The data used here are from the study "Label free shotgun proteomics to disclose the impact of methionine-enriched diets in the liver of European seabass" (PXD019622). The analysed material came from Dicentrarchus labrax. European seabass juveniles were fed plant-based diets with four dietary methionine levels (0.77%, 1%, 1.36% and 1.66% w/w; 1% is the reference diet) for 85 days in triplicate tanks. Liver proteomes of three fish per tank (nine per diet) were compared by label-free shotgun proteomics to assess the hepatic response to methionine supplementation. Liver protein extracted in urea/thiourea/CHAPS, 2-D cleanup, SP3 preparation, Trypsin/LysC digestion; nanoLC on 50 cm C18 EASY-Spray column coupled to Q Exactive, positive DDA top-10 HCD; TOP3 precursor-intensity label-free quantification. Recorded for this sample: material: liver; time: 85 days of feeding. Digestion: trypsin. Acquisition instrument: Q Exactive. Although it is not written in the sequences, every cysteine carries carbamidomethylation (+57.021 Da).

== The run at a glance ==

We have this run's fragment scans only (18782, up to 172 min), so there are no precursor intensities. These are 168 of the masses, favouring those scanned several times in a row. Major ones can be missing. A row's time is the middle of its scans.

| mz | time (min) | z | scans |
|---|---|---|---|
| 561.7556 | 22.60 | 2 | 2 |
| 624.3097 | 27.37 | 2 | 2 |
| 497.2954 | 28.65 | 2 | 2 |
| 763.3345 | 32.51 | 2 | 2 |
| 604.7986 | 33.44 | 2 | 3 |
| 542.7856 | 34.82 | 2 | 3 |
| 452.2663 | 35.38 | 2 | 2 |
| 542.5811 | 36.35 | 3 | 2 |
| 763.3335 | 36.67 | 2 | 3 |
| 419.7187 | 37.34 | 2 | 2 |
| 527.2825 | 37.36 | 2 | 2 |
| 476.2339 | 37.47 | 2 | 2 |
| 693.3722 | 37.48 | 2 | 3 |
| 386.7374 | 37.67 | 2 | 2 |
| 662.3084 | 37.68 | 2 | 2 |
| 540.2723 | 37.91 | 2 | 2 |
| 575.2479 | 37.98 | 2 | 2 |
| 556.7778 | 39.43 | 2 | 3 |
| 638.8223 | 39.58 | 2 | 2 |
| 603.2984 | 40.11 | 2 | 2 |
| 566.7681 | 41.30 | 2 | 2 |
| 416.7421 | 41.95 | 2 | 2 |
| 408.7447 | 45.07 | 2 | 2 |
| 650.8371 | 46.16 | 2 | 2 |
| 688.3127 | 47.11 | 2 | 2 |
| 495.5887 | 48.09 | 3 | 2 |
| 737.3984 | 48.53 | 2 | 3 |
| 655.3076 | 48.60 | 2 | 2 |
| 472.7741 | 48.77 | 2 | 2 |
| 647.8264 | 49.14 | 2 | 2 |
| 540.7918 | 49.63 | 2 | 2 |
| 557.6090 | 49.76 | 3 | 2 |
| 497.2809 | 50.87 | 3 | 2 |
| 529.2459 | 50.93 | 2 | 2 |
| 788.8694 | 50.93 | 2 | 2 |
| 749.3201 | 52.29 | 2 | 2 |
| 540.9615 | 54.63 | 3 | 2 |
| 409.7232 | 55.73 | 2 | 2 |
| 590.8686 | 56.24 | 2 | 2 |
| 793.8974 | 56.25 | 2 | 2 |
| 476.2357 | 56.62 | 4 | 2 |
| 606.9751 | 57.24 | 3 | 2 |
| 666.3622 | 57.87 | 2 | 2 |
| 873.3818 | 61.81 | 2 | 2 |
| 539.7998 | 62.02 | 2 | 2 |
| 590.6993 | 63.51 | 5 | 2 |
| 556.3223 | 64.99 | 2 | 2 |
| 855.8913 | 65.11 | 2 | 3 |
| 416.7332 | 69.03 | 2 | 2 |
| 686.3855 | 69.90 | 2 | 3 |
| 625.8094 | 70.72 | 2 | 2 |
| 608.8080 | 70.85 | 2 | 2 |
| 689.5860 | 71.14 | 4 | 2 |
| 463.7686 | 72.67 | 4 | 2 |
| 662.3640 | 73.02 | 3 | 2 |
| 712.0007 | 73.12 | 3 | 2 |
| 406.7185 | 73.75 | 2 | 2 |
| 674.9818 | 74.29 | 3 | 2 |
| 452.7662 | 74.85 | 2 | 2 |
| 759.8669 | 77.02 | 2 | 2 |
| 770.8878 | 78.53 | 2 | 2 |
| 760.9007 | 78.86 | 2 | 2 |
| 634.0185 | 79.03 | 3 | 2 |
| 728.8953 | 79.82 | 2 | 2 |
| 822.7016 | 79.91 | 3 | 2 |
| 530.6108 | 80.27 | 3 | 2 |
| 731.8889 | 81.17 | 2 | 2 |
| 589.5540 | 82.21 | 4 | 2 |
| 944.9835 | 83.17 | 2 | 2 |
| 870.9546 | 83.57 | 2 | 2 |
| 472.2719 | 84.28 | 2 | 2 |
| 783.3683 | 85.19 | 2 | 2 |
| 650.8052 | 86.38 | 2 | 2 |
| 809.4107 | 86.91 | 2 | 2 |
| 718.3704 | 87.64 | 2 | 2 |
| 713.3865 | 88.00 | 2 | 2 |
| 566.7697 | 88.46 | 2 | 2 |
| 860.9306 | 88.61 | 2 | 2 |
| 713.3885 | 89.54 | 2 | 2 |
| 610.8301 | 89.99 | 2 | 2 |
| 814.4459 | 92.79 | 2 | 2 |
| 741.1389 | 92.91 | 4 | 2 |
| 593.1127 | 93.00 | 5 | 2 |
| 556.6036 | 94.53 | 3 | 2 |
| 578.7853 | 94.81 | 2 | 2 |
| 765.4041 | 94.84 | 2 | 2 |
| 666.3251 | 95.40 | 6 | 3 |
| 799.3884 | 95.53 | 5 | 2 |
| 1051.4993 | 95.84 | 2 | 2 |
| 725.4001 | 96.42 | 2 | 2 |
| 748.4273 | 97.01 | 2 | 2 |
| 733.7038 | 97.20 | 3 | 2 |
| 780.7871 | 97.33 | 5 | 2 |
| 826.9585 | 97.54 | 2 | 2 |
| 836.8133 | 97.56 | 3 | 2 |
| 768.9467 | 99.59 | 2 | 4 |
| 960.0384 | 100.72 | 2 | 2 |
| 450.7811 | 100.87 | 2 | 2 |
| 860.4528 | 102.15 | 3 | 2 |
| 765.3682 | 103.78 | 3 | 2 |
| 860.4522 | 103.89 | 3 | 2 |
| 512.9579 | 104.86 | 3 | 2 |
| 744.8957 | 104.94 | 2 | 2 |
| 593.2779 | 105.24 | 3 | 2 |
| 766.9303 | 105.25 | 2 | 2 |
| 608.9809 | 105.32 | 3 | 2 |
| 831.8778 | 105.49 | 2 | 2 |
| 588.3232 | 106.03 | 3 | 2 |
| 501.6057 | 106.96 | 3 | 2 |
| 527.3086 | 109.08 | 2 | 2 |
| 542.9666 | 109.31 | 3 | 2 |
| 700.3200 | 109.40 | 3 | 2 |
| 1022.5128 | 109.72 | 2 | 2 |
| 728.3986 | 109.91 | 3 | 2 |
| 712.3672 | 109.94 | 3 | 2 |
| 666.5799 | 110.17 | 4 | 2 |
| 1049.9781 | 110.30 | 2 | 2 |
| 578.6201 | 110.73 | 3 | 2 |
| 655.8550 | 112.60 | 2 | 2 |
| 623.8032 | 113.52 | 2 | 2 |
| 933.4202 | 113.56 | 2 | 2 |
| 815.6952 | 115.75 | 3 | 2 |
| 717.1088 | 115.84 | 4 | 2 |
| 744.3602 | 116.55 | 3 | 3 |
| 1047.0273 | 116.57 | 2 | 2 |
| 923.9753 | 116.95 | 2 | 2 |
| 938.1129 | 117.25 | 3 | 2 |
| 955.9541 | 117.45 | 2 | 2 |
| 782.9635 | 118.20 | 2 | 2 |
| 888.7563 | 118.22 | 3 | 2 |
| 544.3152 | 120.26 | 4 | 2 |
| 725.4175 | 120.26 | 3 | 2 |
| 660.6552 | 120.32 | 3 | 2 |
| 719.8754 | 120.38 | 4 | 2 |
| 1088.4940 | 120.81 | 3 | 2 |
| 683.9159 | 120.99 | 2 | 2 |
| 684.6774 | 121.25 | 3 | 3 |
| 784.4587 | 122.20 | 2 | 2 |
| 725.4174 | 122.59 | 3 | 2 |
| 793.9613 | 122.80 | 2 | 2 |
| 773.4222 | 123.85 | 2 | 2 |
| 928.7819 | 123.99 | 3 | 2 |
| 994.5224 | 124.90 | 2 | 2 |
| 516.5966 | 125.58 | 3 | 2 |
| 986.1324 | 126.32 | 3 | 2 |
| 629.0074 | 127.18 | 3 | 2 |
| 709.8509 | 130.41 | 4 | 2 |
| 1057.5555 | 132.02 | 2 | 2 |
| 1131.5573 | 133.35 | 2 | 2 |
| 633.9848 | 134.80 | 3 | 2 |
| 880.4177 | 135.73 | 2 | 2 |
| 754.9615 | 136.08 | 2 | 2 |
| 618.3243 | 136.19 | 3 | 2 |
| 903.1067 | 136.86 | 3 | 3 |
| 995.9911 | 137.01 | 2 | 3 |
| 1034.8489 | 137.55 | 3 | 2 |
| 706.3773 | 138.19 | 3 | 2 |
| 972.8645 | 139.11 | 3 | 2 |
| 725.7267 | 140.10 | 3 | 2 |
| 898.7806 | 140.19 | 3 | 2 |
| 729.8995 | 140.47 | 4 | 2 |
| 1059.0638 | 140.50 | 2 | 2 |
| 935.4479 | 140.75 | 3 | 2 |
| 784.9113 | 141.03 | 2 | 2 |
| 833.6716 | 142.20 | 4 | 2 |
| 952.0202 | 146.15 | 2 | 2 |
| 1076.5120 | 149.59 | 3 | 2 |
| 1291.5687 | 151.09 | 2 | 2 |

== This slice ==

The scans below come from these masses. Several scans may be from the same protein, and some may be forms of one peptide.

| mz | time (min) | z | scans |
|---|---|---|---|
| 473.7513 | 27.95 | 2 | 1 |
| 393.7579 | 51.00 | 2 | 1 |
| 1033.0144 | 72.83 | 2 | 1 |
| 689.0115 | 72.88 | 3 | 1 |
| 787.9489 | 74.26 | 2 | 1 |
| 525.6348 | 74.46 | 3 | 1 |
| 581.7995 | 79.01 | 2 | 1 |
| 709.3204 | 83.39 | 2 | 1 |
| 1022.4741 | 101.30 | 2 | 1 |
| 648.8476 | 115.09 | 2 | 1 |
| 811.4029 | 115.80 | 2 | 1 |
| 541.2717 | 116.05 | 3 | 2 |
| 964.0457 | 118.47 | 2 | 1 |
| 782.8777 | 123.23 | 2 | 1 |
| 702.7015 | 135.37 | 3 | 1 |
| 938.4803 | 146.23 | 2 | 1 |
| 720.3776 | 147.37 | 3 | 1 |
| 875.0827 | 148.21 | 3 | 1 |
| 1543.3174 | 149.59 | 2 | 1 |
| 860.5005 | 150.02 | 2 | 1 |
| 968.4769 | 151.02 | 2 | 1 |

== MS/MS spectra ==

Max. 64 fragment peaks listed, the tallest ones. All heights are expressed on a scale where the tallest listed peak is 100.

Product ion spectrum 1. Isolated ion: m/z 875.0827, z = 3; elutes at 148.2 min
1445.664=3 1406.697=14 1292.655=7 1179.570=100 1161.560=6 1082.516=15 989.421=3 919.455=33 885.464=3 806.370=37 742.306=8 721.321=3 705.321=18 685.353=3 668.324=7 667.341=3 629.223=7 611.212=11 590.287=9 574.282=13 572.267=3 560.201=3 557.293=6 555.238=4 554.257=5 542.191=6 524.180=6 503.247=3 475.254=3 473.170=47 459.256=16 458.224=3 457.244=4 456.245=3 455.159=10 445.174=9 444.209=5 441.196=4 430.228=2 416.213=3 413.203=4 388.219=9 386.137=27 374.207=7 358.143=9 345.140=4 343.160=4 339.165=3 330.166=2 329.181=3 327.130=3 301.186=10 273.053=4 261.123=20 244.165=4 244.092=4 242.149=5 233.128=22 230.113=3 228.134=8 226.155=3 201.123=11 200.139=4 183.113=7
Putative peptide: unknown

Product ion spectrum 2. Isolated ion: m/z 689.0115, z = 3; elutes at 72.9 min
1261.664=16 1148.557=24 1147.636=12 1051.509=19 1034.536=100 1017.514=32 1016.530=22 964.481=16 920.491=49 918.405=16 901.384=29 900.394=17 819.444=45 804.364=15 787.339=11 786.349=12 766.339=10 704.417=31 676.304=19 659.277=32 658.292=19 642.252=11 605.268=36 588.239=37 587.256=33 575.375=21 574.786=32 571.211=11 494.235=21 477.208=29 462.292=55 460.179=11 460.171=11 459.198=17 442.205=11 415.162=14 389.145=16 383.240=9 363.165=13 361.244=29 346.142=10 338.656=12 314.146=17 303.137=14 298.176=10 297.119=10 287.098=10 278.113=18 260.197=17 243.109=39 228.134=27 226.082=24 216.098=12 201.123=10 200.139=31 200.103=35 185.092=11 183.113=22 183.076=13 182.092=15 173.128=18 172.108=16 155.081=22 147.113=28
Putative peptide: QAYNQAQNINTDEITTLK [very high]
From: Apolipoprotein A-I (LOC127362115, A0A8P4GDQ8)
Interpreted peaks: y_9 at 1034.536, y_4 at 462.292, y_8 at 920.491, y_7 at 819.444, int(NQ) at 243.109, b_5-NH3 at 588.239, b_5 at 605.268, b_2 at 200.103, b_5-H2O at 587.256, b_6-NH3 at 659.277, y_9-NH3 at 1017.514, y_6 at 704.417, int(NI-CO) at 200.139, b_8-NH3 at 901.384, b_4 at 477.208, y_3 at 361.244, y_1 at 147.113, int(NI) at 228.134, y_9-H2O at 1016.530, y_5 at 575.375, b_6-H2O at 658.292, b_6 at 676.304, int(YN) at 278.113, b_4-H2O at 459.198, b_8-H2O at 900.394, y_2 at 260.197, int(NQA) at 314.146, a_2 at 172.108, b_8 at 918.405, y_11 at 1261.664, b_2-H2O at 182.092, b_7 at 804.364, b_3 at 363.165, b_2-NH3 at 183.076, b_7-H2O at 786.349, int(NT) at 216.098, b_7-NH3 at 787.339, b_4-NH3 at 460.179, int(NQAQ) at 442.205, b_3-NH3 at 346.142

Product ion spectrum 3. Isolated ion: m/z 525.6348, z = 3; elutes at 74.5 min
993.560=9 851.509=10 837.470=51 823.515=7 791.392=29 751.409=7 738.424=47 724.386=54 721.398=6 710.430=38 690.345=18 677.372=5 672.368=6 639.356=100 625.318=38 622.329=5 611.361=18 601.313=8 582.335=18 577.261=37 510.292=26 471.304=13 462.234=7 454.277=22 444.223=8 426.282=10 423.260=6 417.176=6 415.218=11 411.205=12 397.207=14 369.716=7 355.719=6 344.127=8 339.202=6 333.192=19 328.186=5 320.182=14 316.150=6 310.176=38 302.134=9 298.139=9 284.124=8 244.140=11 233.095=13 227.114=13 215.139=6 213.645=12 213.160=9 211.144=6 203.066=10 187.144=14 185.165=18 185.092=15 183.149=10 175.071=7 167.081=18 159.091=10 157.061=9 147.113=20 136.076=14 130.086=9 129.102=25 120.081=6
Putative peptide: SRPLQGVIVDSIYK [very high]
From: Fibrinogen C-terminal domain-containing protein (fga, A0A8C4DM08)
Interpreted peaks: b_6 at 639.356, y_6 at 724.386, y_7 at 837.470, b_7 at 738.424, a_7 at 710.430, y_2 at 310.176, y_5 at 625.318, y_4 at 510.292, y_1-H2O at 129.102, b_4 at 454.277, y_1 at 147.113, int(VI-CO) at 185.165, b_5 at 582.335, a_6 at 611.361, b_6++ at 320.182, imm Y at 136.076, b_2-NH3 at 227.114, b_2 at 244.140, int(IVDS) at 415.218, b_8 at 851.509, int(PL-CO) at 183.149, a_4 at 426.282, int(DS) at 203.066, int(VI) at 213.160, y_9 at 993.560, y_1-NH3 at 130.086, int(DSI-H2O) at 298.139, int(VDS) at 302.134, int(VDS-H2O) at 284.124, int(DS-CO) at 175.071, a_8 at 823.515, b_7++ at 369.716, int(DSI) at 316.150, b_7-NH3 at 721.398, int(PL) at 211.144, int(PLQ) at 339.202, y_3 at 423.260, int(IVD) at 328.186, b_6-NH3 at 622.329

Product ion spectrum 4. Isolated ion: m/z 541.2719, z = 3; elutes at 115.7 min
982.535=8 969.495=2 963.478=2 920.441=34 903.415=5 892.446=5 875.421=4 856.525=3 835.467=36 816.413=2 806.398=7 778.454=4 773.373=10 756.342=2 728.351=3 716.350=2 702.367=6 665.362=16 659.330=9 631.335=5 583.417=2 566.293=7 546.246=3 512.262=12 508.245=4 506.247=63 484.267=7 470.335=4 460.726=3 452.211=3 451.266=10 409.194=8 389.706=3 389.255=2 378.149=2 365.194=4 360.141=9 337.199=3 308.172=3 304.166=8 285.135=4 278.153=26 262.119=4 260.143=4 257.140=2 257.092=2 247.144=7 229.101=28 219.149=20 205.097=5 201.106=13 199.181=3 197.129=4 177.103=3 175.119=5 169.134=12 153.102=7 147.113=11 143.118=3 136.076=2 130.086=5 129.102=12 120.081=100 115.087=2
Putative peptide: FGGLHFFNPVPMMK [very high]
From: Hydroxyacyl-coenzyme A dehydrogenase, mitochondrial (hadh, A0A8C4ENF5)
Interpreted peaks: imm F at 120.081, y_4 at 506.247, b_8 at 920.441, int(PM) at 229.101, y_2 at 278.153, int(PM-CO) at 201.106, b_5 at 512.262, int(PV-CO) at 169.134, y_1-H2O at 129.102, y_1 at 147.113, b_6 at 659.330, int(PMM) at 360.141, y_3 at 409.194, a_5 at 484.267, b_7 at 806.398, y_6 at 702.367, y_1-NH3 at 130.086, a_6 at 631.335, a_8 at 892.446, b_8-NH3 at 903.415, b_2 at 205.097, int(GGLH) at 365.194, y_2-H2O at 260.143, int(PV) at 197.129, b_3 at 262.119, int(HF) at 285.135, int(HFFN) at 546.246, a_2 at 177.103, b_8-NH3++ at 452.211, int(GLH) at 308.172, b_8++ at 460.726, int(HF-CO) at 257.140, y_7 at 816.413, y_8 at 963.478

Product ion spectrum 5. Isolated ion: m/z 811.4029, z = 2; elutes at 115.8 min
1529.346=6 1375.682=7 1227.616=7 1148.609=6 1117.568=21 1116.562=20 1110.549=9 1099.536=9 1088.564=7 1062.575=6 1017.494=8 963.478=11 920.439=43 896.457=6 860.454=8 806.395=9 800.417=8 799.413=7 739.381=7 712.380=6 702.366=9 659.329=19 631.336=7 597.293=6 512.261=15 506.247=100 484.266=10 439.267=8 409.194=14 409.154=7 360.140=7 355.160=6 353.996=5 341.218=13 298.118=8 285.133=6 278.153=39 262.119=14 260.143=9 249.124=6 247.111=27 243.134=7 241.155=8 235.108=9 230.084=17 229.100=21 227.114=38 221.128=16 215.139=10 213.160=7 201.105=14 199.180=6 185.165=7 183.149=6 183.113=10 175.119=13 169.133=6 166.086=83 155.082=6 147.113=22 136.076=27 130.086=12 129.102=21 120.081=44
The same neutral mass as scan 4, in a different charge state and at about the same time. Recurring here: that scan's b_7, b_8, y_1, y_2, y_3, y_4, y_6 and y_8.
Putative peptide: FGGLHFFNPVPMMK [very high]
From: Hydroxyacyl-coenzyme A dehydrogenase, mitochondrial (hadh, A0A8C4ENF5)
Interpreted peaks: y_4 at 506.247, imm F at 120.081, b_8 at 920.439, y_2 at 278.153, y_1 at 147.113, int(PM) at 229.100, y_1-H2O at 129.102, b_10 iso1 at 1117.568, b_10 at 1116.562, b_6 at 659.329, b_5 at 512.261, y_3 at 409.194, b_3 at 262.119, int(PM-CO) at 201.105, y_1-NH3 at 130.086, y_8 at 963.478, a_5 at 484.266, y_9 at 1110.549, b_10-NH3 at 1099.536, y_2-H2O at 260.143, y_6 at 702.366, b_7 at 806.395, b_9 at 1017.494, a_10 at 1088.564, int(PMM) at 360.140, a_6 at 631.336, int(HF) at 285.133

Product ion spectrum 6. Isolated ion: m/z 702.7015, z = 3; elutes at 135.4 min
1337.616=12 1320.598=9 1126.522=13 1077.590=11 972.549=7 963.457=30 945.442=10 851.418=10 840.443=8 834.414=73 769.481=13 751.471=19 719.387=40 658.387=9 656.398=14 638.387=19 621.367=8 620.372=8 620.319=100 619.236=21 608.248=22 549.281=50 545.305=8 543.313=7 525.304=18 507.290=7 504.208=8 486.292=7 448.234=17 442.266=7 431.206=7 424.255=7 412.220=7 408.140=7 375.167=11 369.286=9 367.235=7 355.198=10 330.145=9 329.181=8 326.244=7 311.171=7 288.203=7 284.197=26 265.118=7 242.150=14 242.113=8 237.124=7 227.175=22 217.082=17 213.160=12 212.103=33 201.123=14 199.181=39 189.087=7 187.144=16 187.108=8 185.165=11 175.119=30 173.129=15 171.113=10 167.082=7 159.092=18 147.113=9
Putative peptide: LLGLSATLPNYEDVATCLR [very high]
From: U5 small nuclear ribonucleoprotein 200 kDa helicase (snrnp200, A0A8C4EB94)
Interpreted peaks: y_5 at 620.319, y_7 at 834.414, y_4 at 549.281, y_6 at 719.387, a_2 at 199.181, int(PN) at 212.103, y_1 at 175.119, y_8 at 963.457, b_3 at 284.197, b_2 at 227.175, int(PNYED) at 619.236, b_8-H2O at 751.471, b_7-H2O at 638.387, y_3 at 448.234, int(LS-CO) at 173.129, int(LS) at 201.123, b_7 at 656.398, y_9 at 1126.522, b_8 at 769.481, y_11 at 1337.616, int(PNY) at 375.167, int(LG) at 171.113, y_8-H2O at 945.442, y_11-NH3 at 1320.598, int(PNYE) at 504.208, int(GLSA) at 329.181, y_2 at 288.203, int(YED) at 408.140, y_3-NH3 at 431.206

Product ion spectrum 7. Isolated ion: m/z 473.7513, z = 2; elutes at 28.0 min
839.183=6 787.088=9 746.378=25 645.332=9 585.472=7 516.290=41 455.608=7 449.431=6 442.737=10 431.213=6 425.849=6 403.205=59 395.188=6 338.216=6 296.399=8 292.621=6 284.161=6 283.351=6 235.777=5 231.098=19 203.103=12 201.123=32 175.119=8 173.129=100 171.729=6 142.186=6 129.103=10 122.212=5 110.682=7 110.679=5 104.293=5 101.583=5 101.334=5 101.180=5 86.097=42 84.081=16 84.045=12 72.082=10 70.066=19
Putative peptide: SITEIGGNR [very high]
From: Fibrinogen C-terminal domain-containing protein (fga, A0A8C4DM08)
Interpreted peaks: a_2 at 173.129, y_4 at 403.205, imm L/I at 86.097, y_5 at 516.290, b_2 at 201.123, y_7 at 746.378, int(TE) at 231.098, int(TE-CO) at 203.103, imm E-H2O at 84.045, y_6 at 645.332, y_1 at 175.119, b_4 at 431.213, b_3-H2O at 284.161

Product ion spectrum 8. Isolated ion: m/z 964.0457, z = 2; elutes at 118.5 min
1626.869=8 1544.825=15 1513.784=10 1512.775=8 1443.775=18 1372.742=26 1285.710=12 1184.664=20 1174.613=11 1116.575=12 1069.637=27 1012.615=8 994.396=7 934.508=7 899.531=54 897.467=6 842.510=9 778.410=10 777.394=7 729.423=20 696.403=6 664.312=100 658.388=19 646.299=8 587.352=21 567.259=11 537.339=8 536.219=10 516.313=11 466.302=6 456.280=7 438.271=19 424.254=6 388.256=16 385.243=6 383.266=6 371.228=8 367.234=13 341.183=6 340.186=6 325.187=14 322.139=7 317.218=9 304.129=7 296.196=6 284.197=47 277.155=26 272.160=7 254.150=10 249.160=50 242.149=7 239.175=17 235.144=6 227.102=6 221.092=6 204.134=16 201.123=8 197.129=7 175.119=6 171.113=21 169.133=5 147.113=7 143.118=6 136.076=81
Putative peptide: VAIVTASTDGIGLAAAQALGK [very high]
From: Dehydrogenase/reductase (SDR family) member 4 (A0A8C4GKD3)
Interpreted peaks: y_10 at 899.531, b_3 at 284.197, y_12 at 1069.637, y_15 at 1372.742, b_2 at 171.113, y_6 at 587.352, y_13 at 1184.664, y_8 at 729.423, y_7 at 658.388, y_16 at 1443.775, y_2 at 204.134, y_4 at 388.256, y_17 at 1544.825, y_14 at 1285.710, y_5 at 516.313, int(VTA-H2O) at 254.150, y_9 at 842.510, y_3 at 317.218, int(VT) at 201.123, y_18-NH3 at 1626.869, y_4-NH3 at 371.228, b_6-H2O at 537.339, y_11 at 1012.615, int(VTA) at 272.160, int(GLA) at 242.149, y_1 at 147.113, int(AIVT) at 385.243, b_4 at 383.266, b_5-H2O at 466.302, a_2 at 143.118, b_10-H2O at 897.467

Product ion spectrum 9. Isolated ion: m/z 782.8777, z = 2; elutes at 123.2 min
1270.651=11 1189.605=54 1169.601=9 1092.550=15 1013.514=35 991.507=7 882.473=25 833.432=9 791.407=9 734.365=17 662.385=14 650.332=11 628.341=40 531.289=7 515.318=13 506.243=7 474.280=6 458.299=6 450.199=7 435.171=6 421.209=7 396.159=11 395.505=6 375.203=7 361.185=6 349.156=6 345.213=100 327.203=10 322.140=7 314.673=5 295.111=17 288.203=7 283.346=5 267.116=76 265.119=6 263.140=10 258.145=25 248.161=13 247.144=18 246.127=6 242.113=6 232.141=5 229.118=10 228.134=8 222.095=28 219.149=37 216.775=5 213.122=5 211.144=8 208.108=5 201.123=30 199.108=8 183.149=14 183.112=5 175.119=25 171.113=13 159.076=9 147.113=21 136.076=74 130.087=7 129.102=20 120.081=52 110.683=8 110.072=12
Putative peptide: MYTGVMGYFGIPTK [very high]
From: Dpy-19-like 1, like (H. sapiens) (dpy19l1l, A0A8P4G7L2)
Interpreted peaks: y_3 at 345.213, a_2 at 267.116, imm Y at 136.076, imm F at 120.081, y_9 at 1013.514, int(TGV) at 258.145, y_8 at 882.473, y_1 at 147.113, y_1-H2O at 129.102, b_2 at 295.111, y_6 at 662.385, int(IP-CO) at 183.149, y_2 at 248.161, y_5 at 515.318, int(GI) at 171.113, b_3 at 396.159, y_12 at 1270.651, y_3-H2O at 327.203, int(TG) at 159.076, y_11 at 1169.601, int(PT) at 199.108, int(IP) at 211.144, y_1-NH3 at 130.087, int(YTGV) at 421.209, int(YTG) at 322.140, b_4-H2O at 435.171, y_4 at 458.299, int(YT) at 265.119

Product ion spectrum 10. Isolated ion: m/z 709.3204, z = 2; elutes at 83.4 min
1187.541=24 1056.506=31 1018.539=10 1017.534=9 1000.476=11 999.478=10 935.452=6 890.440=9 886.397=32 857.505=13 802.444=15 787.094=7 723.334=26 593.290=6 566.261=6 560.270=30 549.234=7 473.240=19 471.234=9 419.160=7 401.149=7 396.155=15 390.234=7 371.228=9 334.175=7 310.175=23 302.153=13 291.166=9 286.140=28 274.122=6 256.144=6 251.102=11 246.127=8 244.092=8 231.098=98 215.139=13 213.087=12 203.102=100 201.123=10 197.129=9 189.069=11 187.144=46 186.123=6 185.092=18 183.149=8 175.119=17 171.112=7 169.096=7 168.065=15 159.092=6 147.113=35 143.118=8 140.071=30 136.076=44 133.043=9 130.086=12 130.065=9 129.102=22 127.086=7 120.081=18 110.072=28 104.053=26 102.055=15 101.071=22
Putative peptide: TEMGLYYSYYK [very high]
From: Dpy-19-like 1, like (H. sapiens) (dpy19l1l, A0A8P4G7L2)
Interpreted peaks: a_2 at 203.102, b_2 at 231.098, imm Y at 136.076, y_1 at 147.113, y_6 at 886.397, y_8 at 1056.506, y_4 at 560.270, imm M at 104.053, y_5 at 723.334, y_9 at 1187.541, y_2 at 310.175, y_1-H2O at 129.102, y_3 at 473.240, imm E at 102.055, int(MGL) at 302.153, y_1-NH3 at 130.086, b_2-H2O at 213.087, y_7 iso1 at 1000.476, int(MG) at 189.069, int(YS) at 251.102, y_7 at 999.478, int(GL-CO) at 143.118, b_4 at 419.160, int(GL) at 171.112, b_4-H2O at 401.149, int(GLY) at 334.175

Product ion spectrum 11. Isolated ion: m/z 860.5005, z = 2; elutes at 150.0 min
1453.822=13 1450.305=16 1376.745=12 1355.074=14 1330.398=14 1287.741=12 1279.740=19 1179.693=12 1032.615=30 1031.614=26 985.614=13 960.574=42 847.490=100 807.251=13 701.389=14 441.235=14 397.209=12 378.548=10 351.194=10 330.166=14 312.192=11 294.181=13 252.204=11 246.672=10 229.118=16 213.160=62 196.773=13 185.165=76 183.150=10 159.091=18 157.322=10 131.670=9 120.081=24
Putative peptide: LVLDTFALPLTELFK [high]
From: Exportin-2 (A0A8C4HZ24)
Interpreted peaks: y_7 at 847.490, a_2 at 185.165, b_2 at 213.160, y_8 at 960.574, y_9 iso1 at 1032.615, y_9 at 1031.614, imm F at 120.081, y_11 at 1279.740, int(LD) at 229.118, int(PLTE) at 441.235, int(PLTELF) at 701.389, int(LDT) at 330.166, y_2 at 294.181, y_12-H2O at 1376.745, int(PLT) at 312.192

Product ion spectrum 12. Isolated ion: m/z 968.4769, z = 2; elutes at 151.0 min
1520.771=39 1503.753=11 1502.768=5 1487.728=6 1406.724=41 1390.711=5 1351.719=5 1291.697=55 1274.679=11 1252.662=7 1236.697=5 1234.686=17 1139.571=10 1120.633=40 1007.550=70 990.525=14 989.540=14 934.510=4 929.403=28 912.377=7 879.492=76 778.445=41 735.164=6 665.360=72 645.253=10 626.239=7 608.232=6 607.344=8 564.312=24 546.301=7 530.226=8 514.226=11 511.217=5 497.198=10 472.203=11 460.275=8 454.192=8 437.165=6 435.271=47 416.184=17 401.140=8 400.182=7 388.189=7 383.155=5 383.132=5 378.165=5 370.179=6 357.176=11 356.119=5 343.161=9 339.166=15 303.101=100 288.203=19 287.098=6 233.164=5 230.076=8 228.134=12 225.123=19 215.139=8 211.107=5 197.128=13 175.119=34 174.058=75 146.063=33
Putative peptide: [+42.0106]-MELNDGNLQTLTEFLR [very high]
From: Exportin-2 (A0A8C4HZ24)
Interpreted peaks: b_2 at 303.101, y_7 at 879.492, b_1 at 174.058, y_5 at 665.360, y_8 at 1007.550, y_11 at 1291.697, y_3 at 435.271, y_12 at 1406.724, y_6 at 778.445, y_9 at 1120.633, y_13 at 1520.771, y_1 at 175.119, a_1 at 146.063, b_8 at 929.403, y_4 at 564.312, y_2 at 288.203, b_3 at 416.184, y_10 at 1234.686, int(ELN-H2O) at 339.166, y_8-NH3 at 990.525, y_8-H2O at 989.540, int(TL-H2O) at 197.128, int(ELN) at 357.176, y_11-NH3 at 1274.679, int(ELND) at 472.203, y_13-NH3 at 1503.753, b_5 at 645.253, int(LND) at 343.161, int(NDGN) at 401.140, b_4 at 530.226, int(TL) at 215.139, int(ND) at 230.076, a_3 at 388.189, int(LNDG) at 400.182, y_4-H2O at 546.301, b_8-NH3 at 912.377, int(NDG) at 287.098, int(TEF) at 378.165, y_13-H2O at 1502.768
Likely also present: LNAGEVVIGDGGFVFALEK, charge 2, m/z 968.02; its peaks: b_2 at 228.134, y_4 at 460.275, y_5 at 607.344, y_11 at 1139.571, y_12 at 1252.662, y_13 at 1351.719

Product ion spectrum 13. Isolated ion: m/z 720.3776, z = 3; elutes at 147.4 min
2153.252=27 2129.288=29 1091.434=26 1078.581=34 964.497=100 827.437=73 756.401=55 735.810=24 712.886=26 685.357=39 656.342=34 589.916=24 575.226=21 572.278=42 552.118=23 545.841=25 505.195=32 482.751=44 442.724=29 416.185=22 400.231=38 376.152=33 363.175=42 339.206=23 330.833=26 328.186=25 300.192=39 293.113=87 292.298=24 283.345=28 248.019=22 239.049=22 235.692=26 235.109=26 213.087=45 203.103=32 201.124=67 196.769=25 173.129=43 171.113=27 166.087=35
Putative peptide: ETYEVLLSFIHAALGDQPR [high]
From: U5 small nuclear ribonucleoprotein 200 kDa helicase (snrnp200, A0A8C4EB94)
Interpreted peaks: y_9 at 964.497, int(YE) at 293.113, y_8 at 827.437, int(LS) at 201.124, y_7 at 756.401, b_2-H2O at 213.087, y_9++ at 482.751, int(LS-CO) at 173.129, y_5 at 572.278, y_6 at 685.357, y_3 at 400.231, y_12++ at 656.342, b_3-H2O at 376.152, a_2 at 203.103, b_4-H2O at 505.195, int(LG) at 171.113, y_13++ at 712.886, int(SF) at 235.109

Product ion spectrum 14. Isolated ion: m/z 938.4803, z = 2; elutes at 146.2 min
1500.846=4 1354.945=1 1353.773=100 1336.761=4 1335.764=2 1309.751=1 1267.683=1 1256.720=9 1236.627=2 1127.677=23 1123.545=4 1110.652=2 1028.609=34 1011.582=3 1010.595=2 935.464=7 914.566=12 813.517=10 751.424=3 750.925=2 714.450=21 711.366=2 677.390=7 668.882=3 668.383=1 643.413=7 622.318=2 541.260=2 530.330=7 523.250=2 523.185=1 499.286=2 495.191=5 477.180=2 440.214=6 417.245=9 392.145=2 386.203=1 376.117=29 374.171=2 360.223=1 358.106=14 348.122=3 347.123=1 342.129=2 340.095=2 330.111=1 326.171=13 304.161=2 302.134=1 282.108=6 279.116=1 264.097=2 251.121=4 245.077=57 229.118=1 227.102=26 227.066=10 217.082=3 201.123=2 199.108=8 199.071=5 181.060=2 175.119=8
Putative peptide: EDMFPEVNTVALILER [very high]
From: Fibrinogen C-terminal domain-containing protein (fga, A0A8C4DM08)
Interpreted peaks: y_12 at 1353.773, b_2 at 245.077, y_9 at 1028.609, b_3 at 376.117, int(PE) at 227.102, y_10 at 1127.677, y_6 at 714.450, b_3-H2O at 358.106, int(PEV) at 326.171, y_8 at 914.566, b_2-H2O at 227.066, y_7 at 813.517, y_11 at 1256.720, y_3 at 417.245, int(PE-CO) at 199.108, y_1 at 175.119, y_5 at 643.413, y_12++ at 677.390, y_4 at 530.330, int(PEVN) at 440.214, a_4 at 495.191, int(MF-CO) at 251.121, y_13 at 1500.846, y_12-NH3++ at 668.882, a_2 at 217.082, y_9-NH3 at 1011.582, a_3 at 348.122, y_13++ iso1 at 751.424, int(FPE) at 374.171, int(PEVNT) at 541.260, y_13++ at 750.925, y_2 at 304.161, y_12-H2O at 1335.764, y_10-NH3 at 1110.652, int(TV) at 201.123, y_9-H2O at 1010.595, int(EV) at 229.118, b_4 at 523.185, int(NTVA) at 386.203, int(MF) at 279.116, y_12-H2O++ at 668.383

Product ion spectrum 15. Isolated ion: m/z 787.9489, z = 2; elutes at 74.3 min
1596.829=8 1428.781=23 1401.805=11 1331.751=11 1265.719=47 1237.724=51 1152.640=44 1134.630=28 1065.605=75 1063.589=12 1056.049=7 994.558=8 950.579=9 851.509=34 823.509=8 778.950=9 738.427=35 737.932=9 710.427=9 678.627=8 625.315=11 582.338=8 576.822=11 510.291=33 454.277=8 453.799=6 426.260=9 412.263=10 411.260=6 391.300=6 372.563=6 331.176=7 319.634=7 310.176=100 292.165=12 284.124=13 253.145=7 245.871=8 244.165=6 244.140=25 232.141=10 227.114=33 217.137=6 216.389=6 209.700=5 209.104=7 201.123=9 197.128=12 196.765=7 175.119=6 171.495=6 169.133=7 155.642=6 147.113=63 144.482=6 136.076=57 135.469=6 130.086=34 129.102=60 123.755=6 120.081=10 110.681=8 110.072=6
Same neutral mass as scan 3, at another charge and at about the same time. Shared peaks include that scan's b_4, b_5, b_7, b_8, y_1, y_2, y_4 and y_5.
Putative peptide: SRPLQGVIVDSIYK [very high]
From: Fibrinogen C-terminal domain-containing protein (fga, A0A8C4DM08)
Interpreted peaks: y_2 at 310.176, b_10 at 1065.605, y_1 at 147.113, y_1-H2O at 129.102, imm Y at 136.076, a_12 at 1237.724, b_12 at 1265.719, b_11 at 1152.640, b_7 at 738.427, y_1-NH3 at 130.086, b_8 at 851.509, y_4 at 510.291, b_2-NH3 at 227.114, b_11-H2O at 1134.630, b_2 at 244.140, b_13 at 1428.781, y_2-H2O at 292.165, y_5 at 625.315, b_11++ at 576.822, y_12 at 1331.751, int(SI) at 201.123, b_9 at 950.579, a_7 at 710.427, b_8++ at 426.260, precursor-H2O++ at 778.950, a_8 at 823.509, b_5 at 582.338, b_4 at 454.277

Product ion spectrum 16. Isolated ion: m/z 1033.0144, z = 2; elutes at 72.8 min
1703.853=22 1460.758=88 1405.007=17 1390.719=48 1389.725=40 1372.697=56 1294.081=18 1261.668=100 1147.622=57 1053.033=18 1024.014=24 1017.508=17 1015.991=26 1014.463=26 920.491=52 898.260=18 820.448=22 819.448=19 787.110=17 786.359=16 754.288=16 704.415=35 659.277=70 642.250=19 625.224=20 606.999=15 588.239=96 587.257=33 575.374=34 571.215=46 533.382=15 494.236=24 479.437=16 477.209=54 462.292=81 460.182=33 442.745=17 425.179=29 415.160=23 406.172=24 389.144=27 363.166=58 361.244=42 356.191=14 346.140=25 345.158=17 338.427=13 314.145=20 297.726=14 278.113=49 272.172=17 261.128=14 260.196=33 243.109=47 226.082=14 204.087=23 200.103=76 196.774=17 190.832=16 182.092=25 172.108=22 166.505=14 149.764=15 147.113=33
Same neutral mass as scan 2, in a different charge state and at about the same time. Recurring here: that scan's y_2, y_3, y_4, y_5, y_6, y_7, y_8 and y_11.
Putative peptide: QAYNQAQNINTDEITTLK [very high]
From: Apolipoprotein A-I (LOC127362115, A0A8P4GDQ8)
Interpreted peaks: y_11 at 1261.668, b_5-NH3 at 588.239, y_13 at 1460.758, y_4 at 462.292, b_2 at 200.103, b_6-NH3 at 659.277, b_3 at 363.166, y_10 at 1147.622, y_12-NH3 at 1372.697, b_4 at 477.209, y_8 at 920.491, int(YN) at 278.113, y_12 iso1 at 1390.719, int(NQ) at 243.109, y_3 at 361.244, y_12 at 1389.725, y_6 at 704.415, y_5 at 575.374, b_4-NH3 at 460.182, y_1 at 147.113, b_5-H2O at 587.257, y_2 at 260.196, b_9-NH3 at 1014.463, b_2-H2O at 182.092, b_3-NH3 at 346.140, precursor-H2O++ at 1024.014, int(YNQ) at 406.172, a_2 at 172.108, int(NQA) at 314.145, y_7 at 819.448, b_3-H2O at 345.158, y_9-NH3 at 1017.508, b_7-H2O at 786.359, int(QNI) at 356.191

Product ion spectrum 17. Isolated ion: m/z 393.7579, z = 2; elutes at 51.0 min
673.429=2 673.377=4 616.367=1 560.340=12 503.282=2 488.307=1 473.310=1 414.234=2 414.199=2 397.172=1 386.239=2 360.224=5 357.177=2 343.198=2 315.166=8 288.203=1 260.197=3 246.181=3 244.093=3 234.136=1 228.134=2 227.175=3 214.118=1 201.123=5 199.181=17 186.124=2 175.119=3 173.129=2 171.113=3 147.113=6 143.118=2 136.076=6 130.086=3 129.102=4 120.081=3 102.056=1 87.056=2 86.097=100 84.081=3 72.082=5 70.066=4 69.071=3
Putative peptide: ILSINVK [very high]
From: Dehydrogenase/reductase (SDR family) member 4 (A0A8C4GKD3)
Interpreted peaks: imm L/I at 86.097, a_2 at 199.181, y_5 at 560.340, int(SIN) at 315.166, y_1 at 147.113, imm V at 72.082, y_3 at 360.224, int(LS) at 201.123, y_1-H2O at 129.102, y_2 at 246.181, b_2 at 227.175, y_1-NH3 at 130.086, imm K-NH3 at 84.081, imm N at 87.056, y_6 at 673.429, int(LS-CO) at 173.129, int(NV-CO) at 186.124, y_3-NH3 at 343.198, int(IN) at 228.134, int(SINV) at 414.234, int(NV) at 214.118, y_4 at 473.310

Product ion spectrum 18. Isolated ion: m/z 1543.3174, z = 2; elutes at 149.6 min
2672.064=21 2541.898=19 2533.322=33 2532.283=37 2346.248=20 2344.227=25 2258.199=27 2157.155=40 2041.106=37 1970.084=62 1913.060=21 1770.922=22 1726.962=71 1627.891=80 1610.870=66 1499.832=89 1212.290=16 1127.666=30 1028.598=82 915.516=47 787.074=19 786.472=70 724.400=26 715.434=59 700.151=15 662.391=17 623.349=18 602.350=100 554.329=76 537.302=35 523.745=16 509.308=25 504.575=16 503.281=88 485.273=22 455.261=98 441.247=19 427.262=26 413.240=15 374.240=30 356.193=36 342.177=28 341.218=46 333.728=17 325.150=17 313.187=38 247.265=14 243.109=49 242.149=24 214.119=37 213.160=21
Putative peptide: VLQNVSTSTDAGSVVQGSDLVLEAIVENLK [very high]
From: Hydroxyacyl-coenzyme A dehydrogenase, mitochondrial (hadh, A0A8C4ENF5)
Interpreted peaks: y_5 at 602.350, b_4 at 455.261, y_14 at 1499.832, y_4 at 503.281, y_9 at 1028.598, y_15 at 1627.891, b_5 at 554.329, y_16 at 1726.962, y_7 at 786.472, y_15-NH3 at 1610.870, y_19 at 1970.084, y_6 at 715.434, int(QN) at 243.109, y_8 at 915.516, b_3 at 341.218, y_20 at 2041.106, int(NV) at 214.119, y_25 at 2532.283, int(LQN) at 356.193, b_5-NH3 at 537.302, y_10 at 1127.666, y_3 at 374.240, int(QNV) at 342.177, b_7-H2O at 724.400, y_23 at 2344.227, int(LQ) at 242.149, y_4-H2O at 485.273, y_18 at 1913.060, b_2 at 213.160, b_6-H2O at 623.349, int(VLEA) at 413.240

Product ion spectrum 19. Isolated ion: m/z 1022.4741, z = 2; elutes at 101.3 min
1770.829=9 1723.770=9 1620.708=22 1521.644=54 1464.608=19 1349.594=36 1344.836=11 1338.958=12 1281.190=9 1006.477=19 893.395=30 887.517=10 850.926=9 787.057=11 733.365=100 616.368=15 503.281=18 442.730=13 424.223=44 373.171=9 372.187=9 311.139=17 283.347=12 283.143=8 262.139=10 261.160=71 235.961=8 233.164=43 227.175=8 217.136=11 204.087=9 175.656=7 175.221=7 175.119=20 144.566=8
Putative peptide: IFYVGDGGNDLCPTSCLR [high]
From: Phosphatase phospho2 (phospho2, A0A8P4GDZ4)
Interpreted peaks: y_6 at 733.365, b_2 at 261.160, y_14 at 1521.644, b_3 at 424.223, a_2 at 233.164, y_12 at 1349.594, y_7 at 893.395, y_15 at 1620.708, y_1 at 175.119, y_8 at 1006.477, y_13 at 1464.608, int(FY) at 311.139, int(FY-CO) at 283.143

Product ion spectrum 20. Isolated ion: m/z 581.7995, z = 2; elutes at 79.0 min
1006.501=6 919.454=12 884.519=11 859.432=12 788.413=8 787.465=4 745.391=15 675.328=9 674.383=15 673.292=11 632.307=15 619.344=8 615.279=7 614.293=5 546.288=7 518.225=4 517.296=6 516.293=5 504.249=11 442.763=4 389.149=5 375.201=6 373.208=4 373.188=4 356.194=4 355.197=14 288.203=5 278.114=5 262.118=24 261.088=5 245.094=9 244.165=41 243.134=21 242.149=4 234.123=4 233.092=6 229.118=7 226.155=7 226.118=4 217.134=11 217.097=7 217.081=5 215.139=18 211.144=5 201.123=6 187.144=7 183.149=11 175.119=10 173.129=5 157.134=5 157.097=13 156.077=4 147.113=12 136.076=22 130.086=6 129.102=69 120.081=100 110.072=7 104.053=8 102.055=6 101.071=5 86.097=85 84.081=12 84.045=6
Putative peptide: GVFNIQMEPK [very high]
From: Eukaryotic translation initiation factor 2 subunit 1 (eif2s1b, A0A8C4IF41)
Interpreted peaks: imm F at 120.081, imm L/I at 86.097, a_2 at 129.102, y_2 at 244.165, int(FN) at 262.118, y_6 at 745.391, y_5 at 632.307, y_3-H2O at 355.197, b_2 at 157.097, y_1 at 147.113, y_7 at 859.432, imm K-NH3 at 84.081, y_4 at 504.249, imm M at 104.053, y_5-NH3 at 615.279, y_2-H2O at 226.155, y_8 at 1006.501, y_1-NH3 at 130.086, imm E at 102.055, imm E-H2O at 84.045, int(FNI) at 375.201, int(QME) at 389.149, int(ME) at 261.088, imm Q at 101.071, y_5-H2O at 614.293, int(IQ) at 242.149, int(IQM) at 373.188, int(NIQ) at 356.194, int(FN-CO) at 234.123, y_3 at 373.208

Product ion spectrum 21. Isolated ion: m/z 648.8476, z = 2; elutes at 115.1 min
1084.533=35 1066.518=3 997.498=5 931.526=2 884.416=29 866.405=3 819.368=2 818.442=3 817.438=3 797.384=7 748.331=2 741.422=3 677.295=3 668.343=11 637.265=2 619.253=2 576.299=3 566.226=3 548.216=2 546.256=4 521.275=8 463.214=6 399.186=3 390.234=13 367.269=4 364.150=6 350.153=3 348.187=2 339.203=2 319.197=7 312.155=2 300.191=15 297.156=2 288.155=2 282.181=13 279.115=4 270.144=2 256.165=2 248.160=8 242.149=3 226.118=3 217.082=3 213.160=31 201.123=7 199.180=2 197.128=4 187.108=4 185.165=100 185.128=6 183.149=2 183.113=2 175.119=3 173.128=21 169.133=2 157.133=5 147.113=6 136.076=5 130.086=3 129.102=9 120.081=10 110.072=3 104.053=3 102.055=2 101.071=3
Putative peptide: LVSLSEFMAATK [very high]
From: Nucleobindin 2 (A0A8C4DTY6)
Interpreted peaks: a_2 at 185.165, y_10 at 1084.533, b_2 at 213.160, y_8 at 884.416, int(SL-CO) at 173.128, b_3 at 300.191, b_3-H2O at 282.181, y_4 at 390.234, y_6 at 668.343, imm F at 120.081, y_1-H2O at 129.102, y_5 at 521.275, y_2 at 248.160, int(SL) at 201.123, y_7 at 797.384, y_3 at 319.197, int(SEF) at 364.150, y_1 at 147.113, y_9 at 997.498, int(VS) at 187.108, int(FM) at 279.115, y_1-NH3 at 130.086, y_10-H2O at 1066.518, y_8-H2O at 866.405, int(SE) at 217.082, int(FMA) at 350.153, imm M at 104.053, imm E at 102.055, int(SL-H2O) at 183.113, int(SLS) at 288.155, int(SLS-H2O) at 270.144
Likely also present: IAAATIGNANILLQIDNSK, charge 3, m/z 647.37; its peaks: b_2 at 185.128, b_3 at 256.165, y_3 at 348.187, y_4 at 463.214, y_5 at 576.299, y_7 at 817.438

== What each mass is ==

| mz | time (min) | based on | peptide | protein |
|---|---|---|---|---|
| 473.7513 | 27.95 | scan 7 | SITEIGGNR | fga |
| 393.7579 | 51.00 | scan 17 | ILSINVK | Dehydrogenase/reductase (SDR family) member 4 (A0A8C4GKD3) |
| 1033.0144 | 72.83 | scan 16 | QAYNQAQNINTDEITTLK | Apolipoprotein A-I (A0A8P4GDQ8) |
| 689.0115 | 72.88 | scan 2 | QAYNQAQNINTDEITTLK | Apolipoprotein A-I (A0A8P4GDQ8) |
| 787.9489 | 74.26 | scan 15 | SRPLQGVIVDSIYK | fga |
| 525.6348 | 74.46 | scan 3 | SRPLQGVIVDSIYK | fga |
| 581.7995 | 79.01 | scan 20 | GVFNIQMEPK | eif2s1b |
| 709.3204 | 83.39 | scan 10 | TEMGLYYSYYK | dpy19l1l |
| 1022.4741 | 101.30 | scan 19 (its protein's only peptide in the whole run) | IFYVGDGGNDLCPTSCLR | phospho2 (rests on one peptide) |
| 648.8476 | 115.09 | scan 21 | LVSLSEFMAATK | Nucleobindin 2 (A0A8C4DTY6) |
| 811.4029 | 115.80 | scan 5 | FGGLHFFNPVPMMK | hadh |
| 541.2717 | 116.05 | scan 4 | FGGLHFFNPVPMMK | hadh |
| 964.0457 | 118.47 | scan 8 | VAIVTASTDGIGLAAAQALGK | Dehydrogenase/reductase (SDR family) member 4 (A0A8C4GKD3) |
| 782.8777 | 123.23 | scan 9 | MYTGVMGYFGIPTK | dpy19l1l |
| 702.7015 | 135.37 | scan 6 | LLGLSATLPNYEDVATCLR | snrnp200 |
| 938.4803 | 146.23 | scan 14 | EDMFPEVNTVALILER | fga |
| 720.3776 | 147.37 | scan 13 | ETYEVLLSFIHAALGDQPR | snrnp200 |
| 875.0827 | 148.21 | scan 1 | unlabelled | - |
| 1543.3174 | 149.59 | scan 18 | VLQNVSTSTDAGSVVQGSDLVLEAIVENLK | hadh |
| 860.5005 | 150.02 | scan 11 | LVLDTFALPLTELFK | Exportin-2 (A0A8C4HZ24) |
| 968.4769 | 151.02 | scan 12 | [+42.0106]-MELNDGNLQTLTEFLR | Exportin-2 (A0A8C4HZ24) |

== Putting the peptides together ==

- Scans 3, 7, 14 and 15: 3 peptides of Fibrinogen C-terminal domain-containing protein (fga, A0A8C4DM08). These scans cover residues 220-233, 243-258 and 304-312 of its 696 residues.
- Scans 4, 5 and 18: 2 peptides of Hydroxyacyl-coenzyme A dehydrogenase, mitochondrial (hadh, A0A8C4ENF5). These scans cover residues 91-120 and 161-174 of its 314 residues.
- Scans 6 and 13: 2 peptides of U5 small nuclear ribonucleoprotein 200 kDa helicase (snrnp200, A0A8C4EB94). These scans cover residues 111-129 and 646-664 of its 2137 residues.
- Scans 8 and 17: 2 peptides of Dehydrogenase/reductase (SDR family) member 4 (A0A8C4GKD3). These scans cover residues 30-50 and 137-143 of its 274 residues.
- Scans 9 and 10: 2 peptides of Dpy-19-like 1, like (H. sapiens) (dpy19l1l, A0A8P4G7L2). These scans cover residues 110-120 and 167-180 of its 734 residues.
- Scans 11 and 12: 2 peptides of Exportin-2 (A0A8C4HZ24). These scans cover residues 1-16 and 175-189 of its 915 residues.